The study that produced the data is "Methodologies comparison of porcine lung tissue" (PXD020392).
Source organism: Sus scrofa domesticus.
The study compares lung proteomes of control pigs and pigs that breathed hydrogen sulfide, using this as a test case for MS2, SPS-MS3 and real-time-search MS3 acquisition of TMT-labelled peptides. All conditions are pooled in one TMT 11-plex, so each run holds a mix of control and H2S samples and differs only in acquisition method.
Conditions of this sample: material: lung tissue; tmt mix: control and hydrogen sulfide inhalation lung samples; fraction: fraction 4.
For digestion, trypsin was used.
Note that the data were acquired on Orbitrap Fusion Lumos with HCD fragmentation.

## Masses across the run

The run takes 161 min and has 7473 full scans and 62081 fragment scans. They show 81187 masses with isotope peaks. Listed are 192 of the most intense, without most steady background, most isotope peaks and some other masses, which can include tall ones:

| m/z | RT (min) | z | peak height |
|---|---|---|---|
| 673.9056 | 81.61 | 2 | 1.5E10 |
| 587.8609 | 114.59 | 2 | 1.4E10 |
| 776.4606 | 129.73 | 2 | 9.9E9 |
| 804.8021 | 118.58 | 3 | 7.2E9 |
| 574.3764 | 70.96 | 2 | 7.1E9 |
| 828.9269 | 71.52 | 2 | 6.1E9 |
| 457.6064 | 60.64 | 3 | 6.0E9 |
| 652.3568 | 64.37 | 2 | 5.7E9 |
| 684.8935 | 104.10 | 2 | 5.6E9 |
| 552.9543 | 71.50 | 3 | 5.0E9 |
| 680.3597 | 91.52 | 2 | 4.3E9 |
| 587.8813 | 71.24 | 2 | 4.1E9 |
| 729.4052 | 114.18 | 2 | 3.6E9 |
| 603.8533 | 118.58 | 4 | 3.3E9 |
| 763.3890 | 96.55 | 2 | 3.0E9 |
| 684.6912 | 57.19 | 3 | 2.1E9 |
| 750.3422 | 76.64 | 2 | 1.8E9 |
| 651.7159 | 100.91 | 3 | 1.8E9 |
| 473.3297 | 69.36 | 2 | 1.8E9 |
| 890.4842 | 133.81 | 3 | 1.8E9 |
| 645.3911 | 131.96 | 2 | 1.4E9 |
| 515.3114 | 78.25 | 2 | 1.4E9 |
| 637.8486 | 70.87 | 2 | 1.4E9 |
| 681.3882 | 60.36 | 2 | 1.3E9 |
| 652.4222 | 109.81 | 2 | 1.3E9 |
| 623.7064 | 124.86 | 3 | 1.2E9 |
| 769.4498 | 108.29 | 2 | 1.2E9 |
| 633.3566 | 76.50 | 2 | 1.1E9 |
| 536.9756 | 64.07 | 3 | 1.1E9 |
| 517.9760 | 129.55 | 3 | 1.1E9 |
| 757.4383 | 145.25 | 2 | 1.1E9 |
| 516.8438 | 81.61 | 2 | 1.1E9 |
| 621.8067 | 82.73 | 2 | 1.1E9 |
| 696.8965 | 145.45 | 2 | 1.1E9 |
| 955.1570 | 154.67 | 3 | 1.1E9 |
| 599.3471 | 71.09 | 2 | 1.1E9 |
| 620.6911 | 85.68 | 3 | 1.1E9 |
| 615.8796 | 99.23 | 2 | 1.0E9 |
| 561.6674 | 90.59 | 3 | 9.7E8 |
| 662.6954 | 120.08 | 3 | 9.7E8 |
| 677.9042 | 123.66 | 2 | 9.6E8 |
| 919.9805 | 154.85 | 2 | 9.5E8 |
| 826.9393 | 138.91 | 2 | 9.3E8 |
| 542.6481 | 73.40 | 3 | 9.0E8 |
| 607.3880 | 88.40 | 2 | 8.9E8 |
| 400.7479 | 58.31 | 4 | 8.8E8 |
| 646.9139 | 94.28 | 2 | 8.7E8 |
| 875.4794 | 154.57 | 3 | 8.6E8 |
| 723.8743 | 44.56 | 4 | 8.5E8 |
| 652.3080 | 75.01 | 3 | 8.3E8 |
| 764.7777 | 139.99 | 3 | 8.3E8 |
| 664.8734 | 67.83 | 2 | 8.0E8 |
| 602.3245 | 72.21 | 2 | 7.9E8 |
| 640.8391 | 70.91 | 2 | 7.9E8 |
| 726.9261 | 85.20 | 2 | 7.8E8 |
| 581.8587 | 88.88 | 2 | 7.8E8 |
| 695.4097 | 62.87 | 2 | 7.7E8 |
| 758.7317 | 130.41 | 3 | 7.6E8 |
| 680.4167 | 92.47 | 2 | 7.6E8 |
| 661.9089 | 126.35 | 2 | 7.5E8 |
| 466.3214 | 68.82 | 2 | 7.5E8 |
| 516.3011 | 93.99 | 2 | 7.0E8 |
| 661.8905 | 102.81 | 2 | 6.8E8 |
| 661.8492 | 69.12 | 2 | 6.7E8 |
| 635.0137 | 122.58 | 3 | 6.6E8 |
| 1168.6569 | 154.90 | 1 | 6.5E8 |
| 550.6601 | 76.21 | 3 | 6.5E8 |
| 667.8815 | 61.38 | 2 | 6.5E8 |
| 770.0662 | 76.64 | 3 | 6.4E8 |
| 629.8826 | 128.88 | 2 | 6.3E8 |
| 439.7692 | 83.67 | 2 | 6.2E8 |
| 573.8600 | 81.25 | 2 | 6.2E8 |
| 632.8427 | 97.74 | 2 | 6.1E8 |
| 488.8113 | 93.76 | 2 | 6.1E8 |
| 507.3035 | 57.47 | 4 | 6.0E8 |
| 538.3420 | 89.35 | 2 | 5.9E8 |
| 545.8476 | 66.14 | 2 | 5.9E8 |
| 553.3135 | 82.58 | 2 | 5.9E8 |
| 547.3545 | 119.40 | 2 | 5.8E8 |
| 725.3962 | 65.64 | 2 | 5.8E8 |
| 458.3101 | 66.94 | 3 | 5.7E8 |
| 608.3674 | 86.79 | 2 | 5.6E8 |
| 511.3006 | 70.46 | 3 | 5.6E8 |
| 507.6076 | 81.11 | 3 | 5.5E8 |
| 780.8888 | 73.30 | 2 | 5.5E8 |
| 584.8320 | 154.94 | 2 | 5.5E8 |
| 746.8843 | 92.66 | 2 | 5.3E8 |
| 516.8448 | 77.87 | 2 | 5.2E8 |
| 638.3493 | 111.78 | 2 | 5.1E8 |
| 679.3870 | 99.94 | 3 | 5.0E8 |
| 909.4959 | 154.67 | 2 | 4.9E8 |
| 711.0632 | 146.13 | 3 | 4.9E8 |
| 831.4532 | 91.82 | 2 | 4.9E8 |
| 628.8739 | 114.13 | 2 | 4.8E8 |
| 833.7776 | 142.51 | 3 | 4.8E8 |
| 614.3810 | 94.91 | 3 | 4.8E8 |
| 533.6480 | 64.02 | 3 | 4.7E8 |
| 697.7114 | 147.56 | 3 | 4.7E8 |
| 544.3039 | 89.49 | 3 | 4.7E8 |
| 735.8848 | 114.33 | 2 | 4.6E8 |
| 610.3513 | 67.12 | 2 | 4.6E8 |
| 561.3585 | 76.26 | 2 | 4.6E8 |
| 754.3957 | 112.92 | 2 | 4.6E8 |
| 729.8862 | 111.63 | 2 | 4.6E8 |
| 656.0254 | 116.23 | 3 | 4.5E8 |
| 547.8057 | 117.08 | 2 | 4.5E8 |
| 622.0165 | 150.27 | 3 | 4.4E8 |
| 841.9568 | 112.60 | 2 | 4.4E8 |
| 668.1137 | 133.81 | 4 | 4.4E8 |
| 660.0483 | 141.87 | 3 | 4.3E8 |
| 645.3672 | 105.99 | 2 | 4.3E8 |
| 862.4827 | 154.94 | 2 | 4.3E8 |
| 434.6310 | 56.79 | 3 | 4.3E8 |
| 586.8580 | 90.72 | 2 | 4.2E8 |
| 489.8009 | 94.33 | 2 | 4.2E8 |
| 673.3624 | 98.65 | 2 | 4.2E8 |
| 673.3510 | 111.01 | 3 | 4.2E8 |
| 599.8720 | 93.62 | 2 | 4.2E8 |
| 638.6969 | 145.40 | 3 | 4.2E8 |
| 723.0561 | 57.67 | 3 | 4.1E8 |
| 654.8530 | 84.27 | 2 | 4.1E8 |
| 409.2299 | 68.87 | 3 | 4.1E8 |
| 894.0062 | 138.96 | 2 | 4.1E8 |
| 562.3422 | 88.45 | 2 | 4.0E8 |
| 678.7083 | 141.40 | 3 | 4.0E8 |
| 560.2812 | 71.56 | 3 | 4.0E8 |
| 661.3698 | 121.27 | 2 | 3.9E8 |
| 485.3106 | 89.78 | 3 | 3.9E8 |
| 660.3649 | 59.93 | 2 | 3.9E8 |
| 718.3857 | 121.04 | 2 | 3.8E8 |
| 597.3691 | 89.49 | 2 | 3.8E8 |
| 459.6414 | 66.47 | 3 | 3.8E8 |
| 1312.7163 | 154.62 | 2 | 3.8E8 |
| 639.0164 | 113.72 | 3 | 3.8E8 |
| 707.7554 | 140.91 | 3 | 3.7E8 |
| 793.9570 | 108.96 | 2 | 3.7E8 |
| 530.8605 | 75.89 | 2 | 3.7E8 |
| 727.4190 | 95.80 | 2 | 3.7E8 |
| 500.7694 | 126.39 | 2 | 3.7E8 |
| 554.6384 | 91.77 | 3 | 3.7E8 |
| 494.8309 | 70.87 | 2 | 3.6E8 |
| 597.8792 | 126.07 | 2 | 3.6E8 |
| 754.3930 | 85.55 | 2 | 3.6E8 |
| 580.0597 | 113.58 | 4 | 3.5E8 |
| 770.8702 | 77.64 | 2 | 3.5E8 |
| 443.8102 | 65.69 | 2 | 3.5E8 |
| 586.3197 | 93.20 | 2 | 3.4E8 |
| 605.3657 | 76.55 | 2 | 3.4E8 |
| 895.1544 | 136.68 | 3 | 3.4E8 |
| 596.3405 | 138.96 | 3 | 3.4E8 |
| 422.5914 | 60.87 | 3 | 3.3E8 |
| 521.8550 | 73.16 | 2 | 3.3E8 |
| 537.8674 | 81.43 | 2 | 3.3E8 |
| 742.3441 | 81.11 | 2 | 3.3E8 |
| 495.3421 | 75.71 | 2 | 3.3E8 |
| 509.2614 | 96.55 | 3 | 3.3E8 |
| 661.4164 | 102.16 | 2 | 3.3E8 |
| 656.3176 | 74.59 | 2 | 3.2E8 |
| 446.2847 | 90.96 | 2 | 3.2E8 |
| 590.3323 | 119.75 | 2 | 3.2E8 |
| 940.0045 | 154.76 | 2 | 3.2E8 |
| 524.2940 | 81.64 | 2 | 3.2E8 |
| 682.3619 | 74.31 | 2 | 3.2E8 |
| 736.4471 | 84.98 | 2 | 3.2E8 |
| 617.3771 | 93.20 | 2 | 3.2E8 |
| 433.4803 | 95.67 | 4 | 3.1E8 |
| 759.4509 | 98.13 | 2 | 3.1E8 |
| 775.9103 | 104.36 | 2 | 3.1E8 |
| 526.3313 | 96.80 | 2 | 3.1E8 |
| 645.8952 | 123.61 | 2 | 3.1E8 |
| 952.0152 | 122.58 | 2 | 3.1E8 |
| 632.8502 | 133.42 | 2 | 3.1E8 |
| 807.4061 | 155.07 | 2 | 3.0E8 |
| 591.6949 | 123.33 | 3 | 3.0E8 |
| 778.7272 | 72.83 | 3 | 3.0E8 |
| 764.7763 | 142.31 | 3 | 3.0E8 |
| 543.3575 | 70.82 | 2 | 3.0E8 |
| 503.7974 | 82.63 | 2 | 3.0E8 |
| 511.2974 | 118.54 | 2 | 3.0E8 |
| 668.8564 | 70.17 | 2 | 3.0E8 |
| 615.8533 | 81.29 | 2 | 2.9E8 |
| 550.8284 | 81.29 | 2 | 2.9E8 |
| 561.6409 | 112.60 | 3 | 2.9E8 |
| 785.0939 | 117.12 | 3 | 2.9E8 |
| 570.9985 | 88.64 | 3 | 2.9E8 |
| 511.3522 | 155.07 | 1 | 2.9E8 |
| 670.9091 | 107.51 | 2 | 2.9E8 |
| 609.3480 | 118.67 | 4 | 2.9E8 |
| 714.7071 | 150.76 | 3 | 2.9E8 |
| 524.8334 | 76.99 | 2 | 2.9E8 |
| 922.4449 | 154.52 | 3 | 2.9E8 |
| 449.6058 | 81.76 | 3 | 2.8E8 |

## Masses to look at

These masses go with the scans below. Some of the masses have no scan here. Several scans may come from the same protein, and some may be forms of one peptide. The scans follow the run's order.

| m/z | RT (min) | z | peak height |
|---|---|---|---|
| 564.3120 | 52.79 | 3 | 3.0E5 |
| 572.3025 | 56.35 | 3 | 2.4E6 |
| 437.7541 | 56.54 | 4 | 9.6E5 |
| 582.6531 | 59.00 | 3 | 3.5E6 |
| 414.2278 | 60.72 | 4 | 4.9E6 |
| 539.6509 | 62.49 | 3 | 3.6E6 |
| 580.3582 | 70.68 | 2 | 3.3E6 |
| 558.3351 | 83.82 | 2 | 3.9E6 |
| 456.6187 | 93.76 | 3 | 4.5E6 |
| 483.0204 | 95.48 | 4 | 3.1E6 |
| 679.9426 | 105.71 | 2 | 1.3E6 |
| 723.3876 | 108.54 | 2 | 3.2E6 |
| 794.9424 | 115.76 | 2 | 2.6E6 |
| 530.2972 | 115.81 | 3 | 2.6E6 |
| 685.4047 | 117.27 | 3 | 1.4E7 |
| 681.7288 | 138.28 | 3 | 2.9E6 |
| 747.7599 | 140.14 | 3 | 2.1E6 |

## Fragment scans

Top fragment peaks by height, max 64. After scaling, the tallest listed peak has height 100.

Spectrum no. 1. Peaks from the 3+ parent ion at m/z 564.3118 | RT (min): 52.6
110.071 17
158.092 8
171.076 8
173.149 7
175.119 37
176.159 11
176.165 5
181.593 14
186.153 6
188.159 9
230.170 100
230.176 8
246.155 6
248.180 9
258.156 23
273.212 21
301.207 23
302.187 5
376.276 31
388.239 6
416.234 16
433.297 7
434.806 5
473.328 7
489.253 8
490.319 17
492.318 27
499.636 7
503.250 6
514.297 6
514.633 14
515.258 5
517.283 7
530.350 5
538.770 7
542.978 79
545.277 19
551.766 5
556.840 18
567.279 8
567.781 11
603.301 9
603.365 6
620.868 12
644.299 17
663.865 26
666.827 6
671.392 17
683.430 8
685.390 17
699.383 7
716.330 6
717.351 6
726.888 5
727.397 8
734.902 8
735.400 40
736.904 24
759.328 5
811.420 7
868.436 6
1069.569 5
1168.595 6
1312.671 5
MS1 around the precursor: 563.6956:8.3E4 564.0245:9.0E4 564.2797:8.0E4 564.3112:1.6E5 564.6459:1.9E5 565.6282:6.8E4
Ion assignments: {"y1 +R": 175.119, "b1 +(tmt)-A": 301.207, "b4²⁺ +PLK(tmt)": 434.806, "b5²⁺ +D": 492.318, "b6²⁺ +E": 556.840, "b7²⁺ +Q": 620.868, "b8²⁺ +E": 685.390, "y1-NH3": 158.092, "y2-CH4SO": 258.156, "y4-CH4SO": 515.258, "y5-CH4SO": 644.299, "y6-CH4SO": 759.328, "a1": 273.212, "precursor-CH4SO³⁺": 542.978, "tag ion": 230.170}
Peptide call: (tmt)-APLK(tmt)DEQEM(ox)R (prob. 99%)

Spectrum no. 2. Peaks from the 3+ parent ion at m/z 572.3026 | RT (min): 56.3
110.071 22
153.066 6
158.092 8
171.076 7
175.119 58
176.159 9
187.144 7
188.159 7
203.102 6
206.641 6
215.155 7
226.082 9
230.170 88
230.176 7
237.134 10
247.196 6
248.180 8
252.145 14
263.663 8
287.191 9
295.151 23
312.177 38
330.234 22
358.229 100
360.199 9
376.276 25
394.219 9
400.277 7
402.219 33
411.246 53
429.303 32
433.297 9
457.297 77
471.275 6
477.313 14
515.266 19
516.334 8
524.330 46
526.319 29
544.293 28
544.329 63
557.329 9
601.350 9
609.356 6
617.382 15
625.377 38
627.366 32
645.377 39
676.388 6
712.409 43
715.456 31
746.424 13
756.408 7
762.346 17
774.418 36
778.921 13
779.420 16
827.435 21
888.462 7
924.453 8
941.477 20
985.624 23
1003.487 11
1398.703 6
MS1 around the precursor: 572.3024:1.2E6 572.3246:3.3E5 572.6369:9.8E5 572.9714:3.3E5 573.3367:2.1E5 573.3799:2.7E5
Ion assignments: {"y1 +R": 175.119, "y2 +H": 312.177, "y3 +V": 411.246, "y4 +L": 524.330, "y5 +T": 625.377, "y6 +S": 712.409, "y7 +D": 827.435, "y8 +N": 941.477, "b1 +(tmt)-Q": 358.229, "b2 +V": 457.297, "b3 +S": 544.329, "b4 +T": 645.377, "b5 +E": 774.418, "b6 +N": 888.462, "b7 +D": 1003.487, "y1-NH3": 158.092, "y2-NH3": 295.151, "y3-NH3": 394.219, "y8-NH3": 924.453, "b3-H2O": 526.319, "b4-H2O": 627.366, "b5-H2O": 756.408, "a1": 330.234, "a2": 429.303, "a3": 516.334, "a4": 617.382, "a5": 746.424, "int(VH)": 237.134, "immonium H": 110.071, "tag ion": 230.170}
Peptide call: (tmt)-QVSTENDSTLVHR (prob. 99%)

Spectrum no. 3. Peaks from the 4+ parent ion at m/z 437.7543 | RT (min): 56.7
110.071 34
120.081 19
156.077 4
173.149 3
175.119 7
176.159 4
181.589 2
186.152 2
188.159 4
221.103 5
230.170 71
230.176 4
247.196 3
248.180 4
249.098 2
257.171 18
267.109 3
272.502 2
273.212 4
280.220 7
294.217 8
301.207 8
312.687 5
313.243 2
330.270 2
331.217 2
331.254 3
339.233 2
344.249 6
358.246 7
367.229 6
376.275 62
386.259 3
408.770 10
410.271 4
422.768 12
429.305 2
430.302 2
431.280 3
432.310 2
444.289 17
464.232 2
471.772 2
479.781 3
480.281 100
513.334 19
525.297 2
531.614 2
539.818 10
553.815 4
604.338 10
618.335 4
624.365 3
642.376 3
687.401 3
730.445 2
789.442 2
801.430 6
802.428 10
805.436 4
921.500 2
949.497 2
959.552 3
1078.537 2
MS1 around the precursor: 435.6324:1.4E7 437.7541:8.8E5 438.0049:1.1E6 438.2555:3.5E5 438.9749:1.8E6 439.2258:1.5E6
Ion assignments: {"y1 +K(tmt)": 376.275, "y2 +H": 513.334, "y2²⁺": 257.171, "y3 +E": 642.376, "y4 +F": 789.442, "b1²⁺ +(tmt)-K(tmt)": 294.217, "b2²⁺ +Q": 358.246, "b3²⁺ +E": 422.768, "b4 +D": 959.552, "b4²⁺": 480.281, "b5²⁺ +F": 553.815, "b6²⁺ +E": 618.335, "y3-H2O": 624.365, "y3-H2O²⁺": 312.687, "b4-NH3²⁺": 471.772, "int(EH-H2O)": 249.098, "int(EH)": 267.109, "immonium H": 110.071, "immonium F": 120.081, "tag ion": 230.170}
Peptide call: (tmt)-K(tmt)QEDFEHK(tmt) (prob. 99%)

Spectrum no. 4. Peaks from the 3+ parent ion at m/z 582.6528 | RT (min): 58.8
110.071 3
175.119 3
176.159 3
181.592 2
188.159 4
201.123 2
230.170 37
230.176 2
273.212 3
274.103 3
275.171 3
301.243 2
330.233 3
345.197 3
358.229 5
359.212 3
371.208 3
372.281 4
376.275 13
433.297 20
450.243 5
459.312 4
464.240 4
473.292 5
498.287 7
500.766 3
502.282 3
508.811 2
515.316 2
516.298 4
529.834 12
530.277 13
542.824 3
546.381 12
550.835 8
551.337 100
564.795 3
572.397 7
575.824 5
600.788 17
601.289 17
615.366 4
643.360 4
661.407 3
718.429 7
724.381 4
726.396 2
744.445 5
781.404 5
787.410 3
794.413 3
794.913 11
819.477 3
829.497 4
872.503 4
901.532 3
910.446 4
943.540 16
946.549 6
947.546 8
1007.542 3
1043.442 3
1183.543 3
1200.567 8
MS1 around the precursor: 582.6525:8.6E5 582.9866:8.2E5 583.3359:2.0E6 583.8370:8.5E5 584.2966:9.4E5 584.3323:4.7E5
Ion assignments: {"y1 +K(tmt)": 376.275, "y2 +G": 433.297, "y3 +L": 546.381, "y4 +D": 661.407, "y5 +G": 718.429, "y6 +T": 819.477, "b1 +(tmt)-E": 359.212, "b2 +R": 515.316, "b4²⁺ +PE": 371.208, "b6²⁺ +GE": 464.240, "b9 +TGD": 1200.567, "b9²⁺": 600.788, "b2-NH3": 498.287, "b4-NH3": 724.381, "b5-NH3": 781.404, "b6-NH3": 910.446, "b9-NH3": 1183.543, "int(TGD)": 274.103, "tag ion": 230.170, "b9²⁺ 13C": 601.289}
Peptide call: (tmt)-ERPEGETGDLGK(tmt) (prob. 99%)

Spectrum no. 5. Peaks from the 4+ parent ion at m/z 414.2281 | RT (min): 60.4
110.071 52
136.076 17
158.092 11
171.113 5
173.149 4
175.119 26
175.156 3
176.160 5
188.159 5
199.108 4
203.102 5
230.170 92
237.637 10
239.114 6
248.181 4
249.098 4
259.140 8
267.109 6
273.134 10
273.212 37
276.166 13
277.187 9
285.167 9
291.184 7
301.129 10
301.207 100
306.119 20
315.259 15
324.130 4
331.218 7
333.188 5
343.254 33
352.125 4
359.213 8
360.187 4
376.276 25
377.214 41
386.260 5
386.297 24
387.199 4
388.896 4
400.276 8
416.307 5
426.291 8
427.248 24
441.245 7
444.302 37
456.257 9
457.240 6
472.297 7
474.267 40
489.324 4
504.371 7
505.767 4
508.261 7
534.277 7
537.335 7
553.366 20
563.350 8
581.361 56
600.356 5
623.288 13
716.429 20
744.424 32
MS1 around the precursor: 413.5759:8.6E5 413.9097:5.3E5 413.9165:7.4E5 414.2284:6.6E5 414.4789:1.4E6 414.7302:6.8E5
Ion assignments: {"y1 +R": 175.119, "y2 +T": 276.166, "y3 +T": 377.214, "y4 +P": 474.267, "y4²⁺": 237.637, "b1 +(tmt)-L": 343.254, "b2 +T": 444.302, "b3 +H": 581.361, "b3²⁺": 291.184, "b4 +Y": 744.424, "b5²⁺ +H": 441.245, "b6²⁺ +E": 505.767, "b7²⁺ +G": 534.277, "y1-NH3": 158.092, "y2-NH3": 259.140, "y3-NH3": 360.187, "y4-H2O": 456.257, "y4-NH3": 457.240, "b2-H2O": 426.291, "b3-H2O": 563.350, "a1": 315.259, "a2": 416.307, "a3": 553.366, "a4": 716.429, "int(GL)": 171.113, "int(PT)": 199.108, "int(TT)": 203.102, "int(TH)": 239.114, "int(HE-H2O)": 249.098, "int(HE)": 267.109, "int(HY-CO)": 273.134, "int(HY)": 301.129, "int(HEG-H2O)": 306.119, "int(HEG)": 324.130, "immonium H": 110.071, "immonium Y": 136.076, "tag ion": 230.170}
Peptide call: (tmt)-LTHYHEGLPTTR (prob. 99%)

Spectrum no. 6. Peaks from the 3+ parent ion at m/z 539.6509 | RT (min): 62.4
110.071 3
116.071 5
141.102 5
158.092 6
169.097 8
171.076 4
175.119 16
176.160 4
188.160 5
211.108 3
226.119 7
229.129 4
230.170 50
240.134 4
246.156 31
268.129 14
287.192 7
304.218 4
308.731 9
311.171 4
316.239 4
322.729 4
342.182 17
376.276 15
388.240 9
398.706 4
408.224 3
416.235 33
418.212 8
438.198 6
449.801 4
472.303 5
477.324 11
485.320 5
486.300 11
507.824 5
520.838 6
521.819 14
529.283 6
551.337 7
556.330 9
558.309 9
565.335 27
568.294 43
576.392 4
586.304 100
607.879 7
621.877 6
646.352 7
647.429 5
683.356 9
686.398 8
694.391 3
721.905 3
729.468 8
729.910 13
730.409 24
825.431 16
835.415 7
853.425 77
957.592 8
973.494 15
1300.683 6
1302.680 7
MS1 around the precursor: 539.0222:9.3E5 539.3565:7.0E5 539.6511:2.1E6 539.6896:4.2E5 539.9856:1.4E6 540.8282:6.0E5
Ion assignments: {"y1 +R": 175.119, "y2 +A": 246.156, "y6": 646.352, "y9 +PTE": 973.494, "b1 +(tmt)-G": 287.192, "b2²⁺ +K(tmt)": 322.729, "b5²⁺ +PTE": 486.300, "b6²⁺ +A": 521.819, "b7²⁺ +S": 565.335, "b8²⁺ +L": 621.877, "b9²⁺ +E": 686.398, "y1-NH3": 158.092, "y2-NH3": 229.129, "b7-H2O²⁺": 556.330, "tag ion": 230.170}
Peptide call: (tmt)-GK(tmt)PTEASLEAR (prob. 99%)

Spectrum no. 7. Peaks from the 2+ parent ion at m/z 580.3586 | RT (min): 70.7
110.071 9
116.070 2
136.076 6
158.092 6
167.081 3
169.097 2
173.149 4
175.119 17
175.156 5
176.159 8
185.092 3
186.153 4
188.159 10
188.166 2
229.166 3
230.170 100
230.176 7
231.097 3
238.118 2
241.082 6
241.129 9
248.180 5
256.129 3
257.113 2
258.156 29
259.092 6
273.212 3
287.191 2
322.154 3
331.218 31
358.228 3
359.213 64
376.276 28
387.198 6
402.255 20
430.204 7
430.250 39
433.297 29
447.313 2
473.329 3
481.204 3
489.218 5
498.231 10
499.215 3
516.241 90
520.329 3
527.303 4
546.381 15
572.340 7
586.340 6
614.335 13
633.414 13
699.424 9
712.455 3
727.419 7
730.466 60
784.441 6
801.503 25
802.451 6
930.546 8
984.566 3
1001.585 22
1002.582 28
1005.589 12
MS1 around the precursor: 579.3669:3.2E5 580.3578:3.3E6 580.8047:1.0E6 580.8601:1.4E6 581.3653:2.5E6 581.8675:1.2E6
Ion assignments: {"y1 +K(tmt)": 376.276, "y2 +G": 433.297, "y3 +L": 546.381, "y4 +S": 633.414, "y5 +P": 730.466, "y6 +A": 801.503, "b1 +(tmt)-E": 359.213, "b2 +A": 430.250, "b3 +P": 527.303, "b4 +S": 614.335, "b5 +L": 727.419, "b6 +G": 784.441, "y5-H2O": 712.455, "a1": 331.218, "a2": 402.255, "a4": 586.340, "a5": 699.424, "int(PS-H2O)": 167.081, "int(AP)": 169.097, "int(PS)": 185.092, "int(APS-H2O)": 238.118, "int(APS)": 256.129, "tag ion": 230.170}
Peptide call: (tmt)-EAPSLGK(tmt) (prob. 99%)

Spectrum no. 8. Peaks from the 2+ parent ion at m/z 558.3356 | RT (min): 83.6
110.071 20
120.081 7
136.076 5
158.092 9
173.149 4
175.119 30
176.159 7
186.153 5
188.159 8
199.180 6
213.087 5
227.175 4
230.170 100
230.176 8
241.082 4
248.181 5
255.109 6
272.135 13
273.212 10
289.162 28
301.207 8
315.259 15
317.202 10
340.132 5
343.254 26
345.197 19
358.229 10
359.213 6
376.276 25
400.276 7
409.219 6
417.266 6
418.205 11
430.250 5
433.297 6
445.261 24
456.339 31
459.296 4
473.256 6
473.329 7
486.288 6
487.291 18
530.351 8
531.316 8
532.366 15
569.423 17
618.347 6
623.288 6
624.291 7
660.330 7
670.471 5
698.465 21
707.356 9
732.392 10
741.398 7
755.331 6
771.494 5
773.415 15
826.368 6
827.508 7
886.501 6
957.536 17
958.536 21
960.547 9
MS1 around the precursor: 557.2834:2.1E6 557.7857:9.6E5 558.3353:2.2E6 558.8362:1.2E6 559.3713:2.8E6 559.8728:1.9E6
Ion assignments: {"y1 +R": 175.119, "y2 +N": 289.162, "y3 +E": 418.205, "y5 +IE": 660.330, "y6 +L": 773.415, "b1 +(tmt)-I": 343.254, "b2 +L": 456.339, "b3 +I": 569.423, "b4 +E": 698.465, "b5 +E": 827.508, "y1-NH3": 158.092, "y2-NH3": 272.135, "a1": 315.259, "a4": 670.471, "tag ion": 230.170}
Peptide call: (tmt)-ILIEENR (prob. 99%)
Likely also present: (tmt)-AVMSNLSAHGVK(tmt) [z=3] - y1 376.276, b2 400.276, b3 531.316, y3 532.366, b4 618.347, b5 732.392

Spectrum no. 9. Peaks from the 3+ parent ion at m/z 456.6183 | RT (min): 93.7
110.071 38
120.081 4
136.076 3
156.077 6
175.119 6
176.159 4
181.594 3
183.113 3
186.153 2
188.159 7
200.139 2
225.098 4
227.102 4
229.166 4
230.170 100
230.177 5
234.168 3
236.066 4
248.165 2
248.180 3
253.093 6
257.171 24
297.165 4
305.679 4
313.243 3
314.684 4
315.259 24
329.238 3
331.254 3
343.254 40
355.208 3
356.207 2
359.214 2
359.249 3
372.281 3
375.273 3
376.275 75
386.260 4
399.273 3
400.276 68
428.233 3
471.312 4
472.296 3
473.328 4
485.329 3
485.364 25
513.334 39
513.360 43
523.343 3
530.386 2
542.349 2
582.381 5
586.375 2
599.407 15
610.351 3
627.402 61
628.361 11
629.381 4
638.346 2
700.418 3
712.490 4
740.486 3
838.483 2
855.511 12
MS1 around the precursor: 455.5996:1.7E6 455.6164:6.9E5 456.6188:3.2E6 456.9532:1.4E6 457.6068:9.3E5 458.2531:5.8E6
Ion assignments: {"y1 +K(tmt)": 376.275, "y2 +H": 513.334, "y2²⁺": 257.171, "y3 +D": 628.361, "y3²⁺": 314.684, "b1 +(tmt)-L": 343.254, "b2 +G": 400.276, "b3 +L": 513.360, "b4 +N": 627.402, "b5 +L": 740.486, "b6 +D": 855.511, "y1-NH3": 359.249, "y3-H2O": 610.351, "y3-H2O²⁺": 305.679, "b6-NH3": 838.483, "a1": 315.259, "a2": 372.281, "a3": 485.364, "a4": 599.407, "a5": 712.490, "int(DH-CO)": 225.098, "int(DH)": 253.093, "immonium H": 110.071, "tag ion": 230.170}
Peptide call: (tmt)-LGLNLDHK(tmt) (prob. 99%)

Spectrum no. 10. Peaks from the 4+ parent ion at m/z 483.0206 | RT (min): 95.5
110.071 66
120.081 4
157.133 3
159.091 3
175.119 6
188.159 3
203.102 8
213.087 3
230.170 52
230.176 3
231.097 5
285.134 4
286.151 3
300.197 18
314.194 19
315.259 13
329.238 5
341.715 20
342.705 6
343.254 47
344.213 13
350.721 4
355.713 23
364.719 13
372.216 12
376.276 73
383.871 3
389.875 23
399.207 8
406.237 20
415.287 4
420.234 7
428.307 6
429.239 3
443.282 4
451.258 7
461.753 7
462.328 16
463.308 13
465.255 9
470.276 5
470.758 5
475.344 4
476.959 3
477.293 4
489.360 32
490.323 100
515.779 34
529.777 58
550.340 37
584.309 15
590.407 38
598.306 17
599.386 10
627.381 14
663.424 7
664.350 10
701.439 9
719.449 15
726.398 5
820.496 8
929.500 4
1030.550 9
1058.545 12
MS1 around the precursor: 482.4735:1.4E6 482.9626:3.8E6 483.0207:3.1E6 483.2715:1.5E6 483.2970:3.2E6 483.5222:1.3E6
Ion assignments: {"y1 +K(tmt)": 376.276, "y2 +S": 463.308, "y3 +S": 550.340, "y4 +I": 663.424, "b1 +(tmt)-V": 329.238, "b4²⁺ +REE": 372.216, "b5 +W": 929.500, "b5²⁺": 465.255, "b6 +E": 1058.545, "b6²⁺": 529.777, "b7²⁺ +H": 598.306, "b7³⁺": 399.207, "b4-NH3": 726.398, "a6": 1030.550, "immonium H": 110.071, "immonium W": 159.091, "tag ion": 230.170}
Peptide call: (tmt)-VREEWEHAISSK(tmt) (prob. 99%)
Likely also present: (tmt)-LFHTETLK(tmt) [z=3] - y2 489.360, b2 490.323, y3 590.407, b3 627.381, y4 719.449, y5 820.496

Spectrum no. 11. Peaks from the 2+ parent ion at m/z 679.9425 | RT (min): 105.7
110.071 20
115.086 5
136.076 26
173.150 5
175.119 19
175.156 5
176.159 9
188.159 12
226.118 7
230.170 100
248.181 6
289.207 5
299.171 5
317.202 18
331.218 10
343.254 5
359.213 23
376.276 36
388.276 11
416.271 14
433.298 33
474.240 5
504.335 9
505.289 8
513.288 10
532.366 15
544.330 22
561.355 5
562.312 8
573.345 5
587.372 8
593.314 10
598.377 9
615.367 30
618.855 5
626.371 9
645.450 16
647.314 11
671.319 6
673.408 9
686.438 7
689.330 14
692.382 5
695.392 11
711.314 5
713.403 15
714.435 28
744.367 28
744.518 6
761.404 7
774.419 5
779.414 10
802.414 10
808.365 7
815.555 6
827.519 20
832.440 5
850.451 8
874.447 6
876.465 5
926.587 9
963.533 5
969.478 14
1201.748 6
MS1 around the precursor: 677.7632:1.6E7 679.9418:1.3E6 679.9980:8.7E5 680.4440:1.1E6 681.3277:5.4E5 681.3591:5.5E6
Ion assignments: {"y1 +K(tmt)": 376.276, "y2 +G": 433.298, "y3 +V": 532.366, "y4 +L": 645.450, "y5 +V": 744.518, "y6 +A": 815.555, "b1 +(tmt)-S": 317.202, "b2 +V": 416.271, "b3 +Q": 544.330, "b4 +A": 615.367, "b5 +V": 714.435, "b6 +L": 827.519, "b7 +V": 926.587, "a1": 289.207, "a2": 388.276, "a4": 587.372, "a5": 686.438, "int(VQA)": 299.171, "tag ion": 230.170}
Peptide call: (tmt)-SVQAVLVGK(tmt) (prob. 99%)
Likely also present: (tmt)-EPGLSYEPQPPYM(ox)ER [z=3] - y1 175.119, b3 513.288, b4 626.371, y5 711.314, b5 713.403, y6 808.365, b6 876.465

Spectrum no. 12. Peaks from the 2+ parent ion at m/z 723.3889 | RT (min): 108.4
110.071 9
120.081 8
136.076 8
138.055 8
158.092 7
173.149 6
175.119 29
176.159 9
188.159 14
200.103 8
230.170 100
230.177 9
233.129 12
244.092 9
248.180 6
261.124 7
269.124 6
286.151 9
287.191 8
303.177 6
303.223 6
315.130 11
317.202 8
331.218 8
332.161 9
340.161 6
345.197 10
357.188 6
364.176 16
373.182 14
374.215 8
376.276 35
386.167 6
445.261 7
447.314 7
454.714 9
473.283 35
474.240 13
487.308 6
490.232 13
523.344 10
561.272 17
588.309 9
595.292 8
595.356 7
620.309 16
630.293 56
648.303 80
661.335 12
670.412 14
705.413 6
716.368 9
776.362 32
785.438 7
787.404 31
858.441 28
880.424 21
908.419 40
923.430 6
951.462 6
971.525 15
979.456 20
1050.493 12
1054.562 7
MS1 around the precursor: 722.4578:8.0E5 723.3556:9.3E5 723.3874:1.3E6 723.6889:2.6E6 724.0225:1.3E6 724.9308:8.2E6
Ion assignments: {"y1 +K(tmt)": 376.276, "y2 +F": 523.344, "y3 +F": 670.412, "y4 +D": 785.438, "b1 +(tmt)-T": 331.218, "b2 +N": 445.261, "b4 +TD": 661.335, "b5 +D": 776.362, "b6 +F": 923.430, "a1": 303.223, "immonium F": 120.081, "tag ion": 230.170}
Peptide call: (tmt)-TNTDDFFK(tmt) (prob. 90%)
Likely also present: (tmt)-DESSPYAAM(ox)LAAQDVAQR [z=3] - y1 175.119, y2 303.177, y3 374.215, y4 473.283, b2 474.240, b3 561.272, y5 588.309, b4 648.303, y6 716.368, y7 787.404, y8 858.441, b6 908.419, y9 971.525, b7 979.456, b8 1050.493

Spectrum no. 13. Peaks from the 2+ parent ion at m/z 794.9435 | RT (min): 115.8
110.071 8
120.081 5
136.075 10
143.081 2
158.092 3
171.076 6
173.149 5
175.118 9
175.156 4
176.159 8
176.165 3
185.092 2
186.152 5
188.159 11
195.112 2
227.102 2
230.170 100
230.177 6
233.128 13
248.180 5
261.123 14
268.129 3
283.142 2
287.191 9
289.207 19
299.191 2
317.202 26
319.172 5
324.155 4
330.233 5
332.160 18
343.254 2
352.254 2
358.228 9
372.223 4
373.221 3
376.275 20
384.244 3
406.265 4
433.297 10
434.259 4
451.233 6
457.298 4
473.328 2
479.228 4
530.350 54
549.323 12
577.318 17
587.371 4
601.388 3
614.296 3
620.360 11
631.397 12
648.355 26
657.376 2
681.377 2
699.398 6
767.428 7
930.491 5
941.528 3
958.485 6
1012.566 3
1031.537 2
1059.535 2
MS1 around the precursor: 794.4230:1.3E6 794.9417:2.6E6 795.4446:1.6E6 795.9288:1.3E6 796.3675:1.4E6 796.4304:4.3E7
Ion assignments: {"y1 +K(tmt)": 376.275, "y2 +G": 433.297, "y3 +P": 530.350, "y4 +T": 631.397, "y6 +FY": 941.528, "y7 +A": 1012.566, "b1 +(tmt)-S": 317.202, "b3 +PY": 577.318, "b4 +A": 648.355, "b6 +FY": 958.485, "b7 +T": 1059.535, "a1": 289.207, "a3": 549.323, "a4": 620.360, "a6": 930.491, "a7": 1031.537, "int(PYA)": 332.160, "int(PYAF)": 479.228, "immonium F": 120.081, "immonium Y": 136.075, "tag ion": 230.170}
Peptide call: (tmt)-SPYAFYTPGK(tmt) (prob. 99%)

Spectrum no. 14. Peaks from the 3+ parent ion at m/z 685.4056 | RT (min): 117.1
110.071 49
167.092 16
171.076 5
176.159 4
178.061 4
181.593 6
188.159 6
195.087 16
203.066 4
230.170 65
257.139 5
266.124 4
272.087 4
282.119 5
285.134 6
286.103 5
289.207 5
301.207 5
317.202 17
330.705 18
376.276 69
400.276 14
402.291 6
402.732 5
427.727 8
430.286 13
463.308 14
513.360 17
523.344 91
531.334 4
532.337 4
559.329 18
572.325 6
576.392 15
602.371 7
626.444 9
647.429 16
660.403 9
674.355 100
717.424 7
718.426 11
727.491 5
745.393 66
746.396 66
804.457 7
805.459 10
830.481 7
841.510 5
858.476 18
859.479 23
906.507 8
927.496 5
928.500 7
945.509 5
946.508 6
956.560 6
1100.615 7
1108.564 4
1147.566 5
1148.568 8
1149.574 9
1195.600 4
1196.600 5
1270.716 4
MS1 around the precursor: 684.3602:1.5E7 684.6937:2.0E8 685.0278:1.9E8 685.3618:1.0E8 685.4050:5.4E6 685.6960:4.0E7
Ion assignments: {"y1 +K(tmt)": 376.276, "y2 +S": 463.308, "y3 +L": 576.392, "y4 +A": 647.429, "y6 +GH": 841.510, "b1 +(tmt)-A": 301.207, "b2 +V": 400.276, "b3 +L": 513.360, "b4 +I": 626.444, "b5 +T": 727.491, "b8 +GGD": 956.560, "b10 +SG": 1100.615, "b12 +IG": 1270.716, "int(GHA)": 266.124, "immonium H": 110.071, "tag ion": 230.170}
Peptide call: (tmt)-AVLITGGDSGIGHALSK(tmt) (prob. 99%)
Likely also present: (tmt)-SLEDALSSDTSGHFK(tmt) [z=3] - b2 430.286, y2 523.344, b3 559.329, y3 660.403, b4 674.355, y4 717.424, b5 745.393, y5 804.457, b6 858.476, b7 945.509, b9 1147.566

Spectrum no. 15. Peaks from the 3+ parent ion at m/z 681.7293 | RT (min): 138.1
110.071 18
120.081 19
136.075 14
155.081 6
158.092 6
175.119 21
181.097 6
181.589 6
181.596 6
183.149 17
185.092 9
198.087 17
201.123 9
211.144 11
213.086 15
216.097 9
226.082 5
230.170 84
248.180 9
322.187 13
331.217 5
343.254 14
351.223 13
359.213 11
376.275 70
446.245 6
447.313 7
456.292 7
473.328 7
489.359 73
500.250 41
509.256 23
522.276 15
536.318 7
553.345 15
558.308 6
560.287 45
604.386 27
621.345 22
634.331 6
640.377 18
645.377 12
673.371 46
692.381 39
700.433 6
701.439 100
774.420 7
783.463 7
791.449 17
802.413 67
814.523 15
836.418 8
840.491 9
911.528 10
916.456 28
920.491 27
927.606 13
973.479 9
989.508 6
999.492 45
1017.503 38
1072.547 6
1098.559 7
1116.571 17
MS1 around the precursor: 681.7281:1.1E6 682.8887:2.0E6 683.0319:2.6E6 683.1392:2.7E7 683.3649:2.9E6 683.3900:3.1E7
Ion assignments: {"y1 +K(tmt)": 376.275, "y2 +I": 489.359, "y3 +D": 604.386, "y4 +P": 701.439, "y4²⁺": 351.223, "y5 +I": 814.523, "y6 +I": 927.606, "b2 +(tmt)-SE": 446.245, "b3 +N": 560.287, "b4 +L": 673.371, "b5 +E": 802.413, "b6 +N": 916.456, "b7 +T": 1017.503, "b8 +V": 1116.571, "b7-H2O": 999.492, "b8-H2O": 1098.559, "a4": 645.377, "a5": 774.420, "a7": 989.508, "int(IP-CO)": 183.149, "int(PD-CO)": 185.092, "int(NT-H2O)": 198.087, "int(TV)": 201.123, "int(IP)": 211.144, "int(PD)": 213.086, "int(NT)": 216.097, "tag ion": 230.170}
Peptide call: (tmt)-SENLENTVIIPDIK(tmt) (prob. 99%)
Likely also present: (tmt)-EYVAVEPLATVSPPLAR [z=3] - y1 175.119, y4 456.292, b2 522.276, y5 553.345, b3 621.345, y6 640.377, b4 692.381, b5 791.449, y8 840.491, y9 911.528, b6 920.491

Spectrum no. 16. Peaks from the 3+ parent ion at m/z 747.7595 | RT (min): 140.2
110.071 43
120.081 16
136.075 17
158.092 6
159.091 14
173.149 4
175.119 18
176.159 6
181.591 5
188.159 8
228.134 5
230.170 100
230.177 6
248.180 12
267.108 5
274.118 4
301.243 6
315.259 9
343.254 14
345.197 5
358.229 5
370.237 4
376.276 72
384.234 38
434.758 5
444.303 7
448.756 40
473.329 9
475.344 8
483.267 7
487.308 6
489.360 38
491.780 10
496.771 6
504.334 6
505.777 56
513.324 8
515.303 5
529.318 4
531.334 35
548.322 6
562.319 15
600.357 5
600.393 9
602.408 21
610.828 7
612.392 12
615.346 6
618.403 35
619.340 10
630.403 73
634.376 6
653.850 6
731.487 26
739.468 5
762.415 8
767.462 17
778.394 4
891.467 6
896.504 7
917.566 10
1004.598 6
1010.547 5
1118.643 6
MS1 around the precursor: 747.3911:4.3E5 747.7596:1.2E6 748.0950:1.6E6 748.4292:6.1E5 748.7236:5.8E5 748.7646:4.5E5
Ion assignments: {"y1 +K(tmt)": 376.276, "y2 +L": 489.360, "y3 +E": 618.403, "y4 +I": 731.487, "y5 +W": 917.566, "y6 +S": 1004.598, "y7 +N": 1118.643, "b1 +(tmt)-L": 343.254, "b2 +T": 444.303, "b3 +S": 531.334, "b4 +V": 630.403, "b5 +H": 767.462, "b5²⁺": 384.234, "b6 +E": 896.504, "b6²⁺": 448.756, "b7 +N": 1010.547, "b7²⁺": 505.777, "b8²⁺ +L": 562.319, "b9²⁺ +N": 619.340, "y3-H2O": 600.393, "b3-H2O": 513.324, "b4-H2O": 612.392, "b7-H2O²⁺": 496.771, "b9-NH3²⁺": 610.828, "b10-H2O²⁺": 653.850, "a1": 315.259, "a4": 602.408, "a5": 739.468, "int(NL)": 228.134, "int(HE)": 267.108, "int(SW)": 274.118, "immonium H": 110.071, "immonium W": 159.091, "tag ion": 230.170}
Peptide call: (tmt)-LTSVHENLNSWIELK(tmt) (prob. 99%)

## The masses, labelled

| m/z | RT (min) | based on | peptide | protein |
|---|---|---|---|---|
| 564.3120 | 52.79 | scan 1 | (tmt)-APLK(tmt)DEQEM(ox)R | MYCBP2 |
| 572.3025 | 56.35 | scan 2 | (tmt)-QVSTENDSTLVHR | MYCBP2 |
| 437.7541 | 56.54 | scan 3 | (tmt)-K(tmt)QEDFEHK(tmt) | KRI1 |
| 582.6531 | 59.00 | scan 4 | (tmt)-ERPEGETGDLGK(tmt) | Chromodomain-helicase-DNA-binding protein 3 isoform X2 (A0A480HQ26) |
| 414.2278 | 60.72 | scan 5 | (tmt)-LTHYHEGLPTTR | procollagen-lysine 5-dioxygenase (A0A8D1VVV3) |
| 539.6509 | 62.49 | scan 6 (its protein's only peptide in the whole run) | (tmt)-GK(tmt)PTEASLEAR | SDAD1 (rests on one peptide) |
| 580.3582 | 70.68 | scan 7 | (tmt)-EAPSLGK(tmt) | KRI1 |
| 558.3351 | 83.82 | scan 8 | (tmt)-ILIEENR | procollagen-lysine 5-dioxygenase (A0A8D1VVV3) |
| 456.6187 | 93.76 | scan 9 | (tmt)-LGLNLDHK(tmt) | procollagen-lysine 5-dioxygenase (A0A8D1VVV3) |
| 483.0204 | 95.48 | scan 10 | (tmt)-VREEWEHAISSK(tmt) | MYCBP2 |
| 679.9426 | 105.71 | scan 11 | (tmt)-SVQAVLVGK(tmt) | MYCBP2 |
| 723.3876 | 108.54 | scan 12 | (tmt)-TNTDDFFK(tmt) | MYCBP2 |
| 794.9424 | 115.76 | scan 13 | (tmt)-SPYAFYTPGK(tmt) | Hydroxysteroid 17-beta dehydrogenase 2 (A0A4X1SZX1) |
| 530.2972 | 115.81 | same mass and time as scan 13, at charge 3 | (tmt)-SPYAFYTPGK(tmt) | Hydroxysteroid 17-beta dehydrogenase 2 (A0A4X1SZX1) |
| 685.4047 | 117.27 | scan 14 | (tmt)-AVLITGGDSGIGHALSK(tmt) | Hydroxysteroid 17-beta dehydrogenase 2 (A0A4X1SZX1) |
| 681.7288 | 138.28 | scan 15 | (tmt)-SENLENTVIIPDIK(tmt) | MYCBP2 |
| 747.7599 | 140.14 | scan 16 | (tmt)-LTSVHENLNSWIELK(tmt) | MYCBP2 |

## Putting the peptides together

- Scans 1, 2, 10, 11, 12, 15 and 16: 7 peptides of E3 ubiquitin-protein ligase MYCBP2 (MYCBP2, A0A287AXI4). These scans cover residues 127-140, 326-334, 1622-1634, 2083-2097, 2557-2564, 3068-3077 and 4078-4089 of its 4772 residues.
- Scans 3 and 7: 2 peptides of Protein KRI1 homolog (KRI1, A0A8D1V6V7). These scans cover residues 291-298 and 470-476 of its 708 residues.
- Scans 5, 8 and 9: 3 peptides of procollagen-lysine 5-dioxygenase (A0A8D1VVV3). These scans cover residues 210-217, 407-413 and 717-728 of its 740 residues.
- Scans 13 and 14: 2 peptides of Hydroxysteroid 17-beta dehydrogenase 2 (A0A4X1SZX1). These scans cover residues 85-101 and 334-343 of its 388 residues.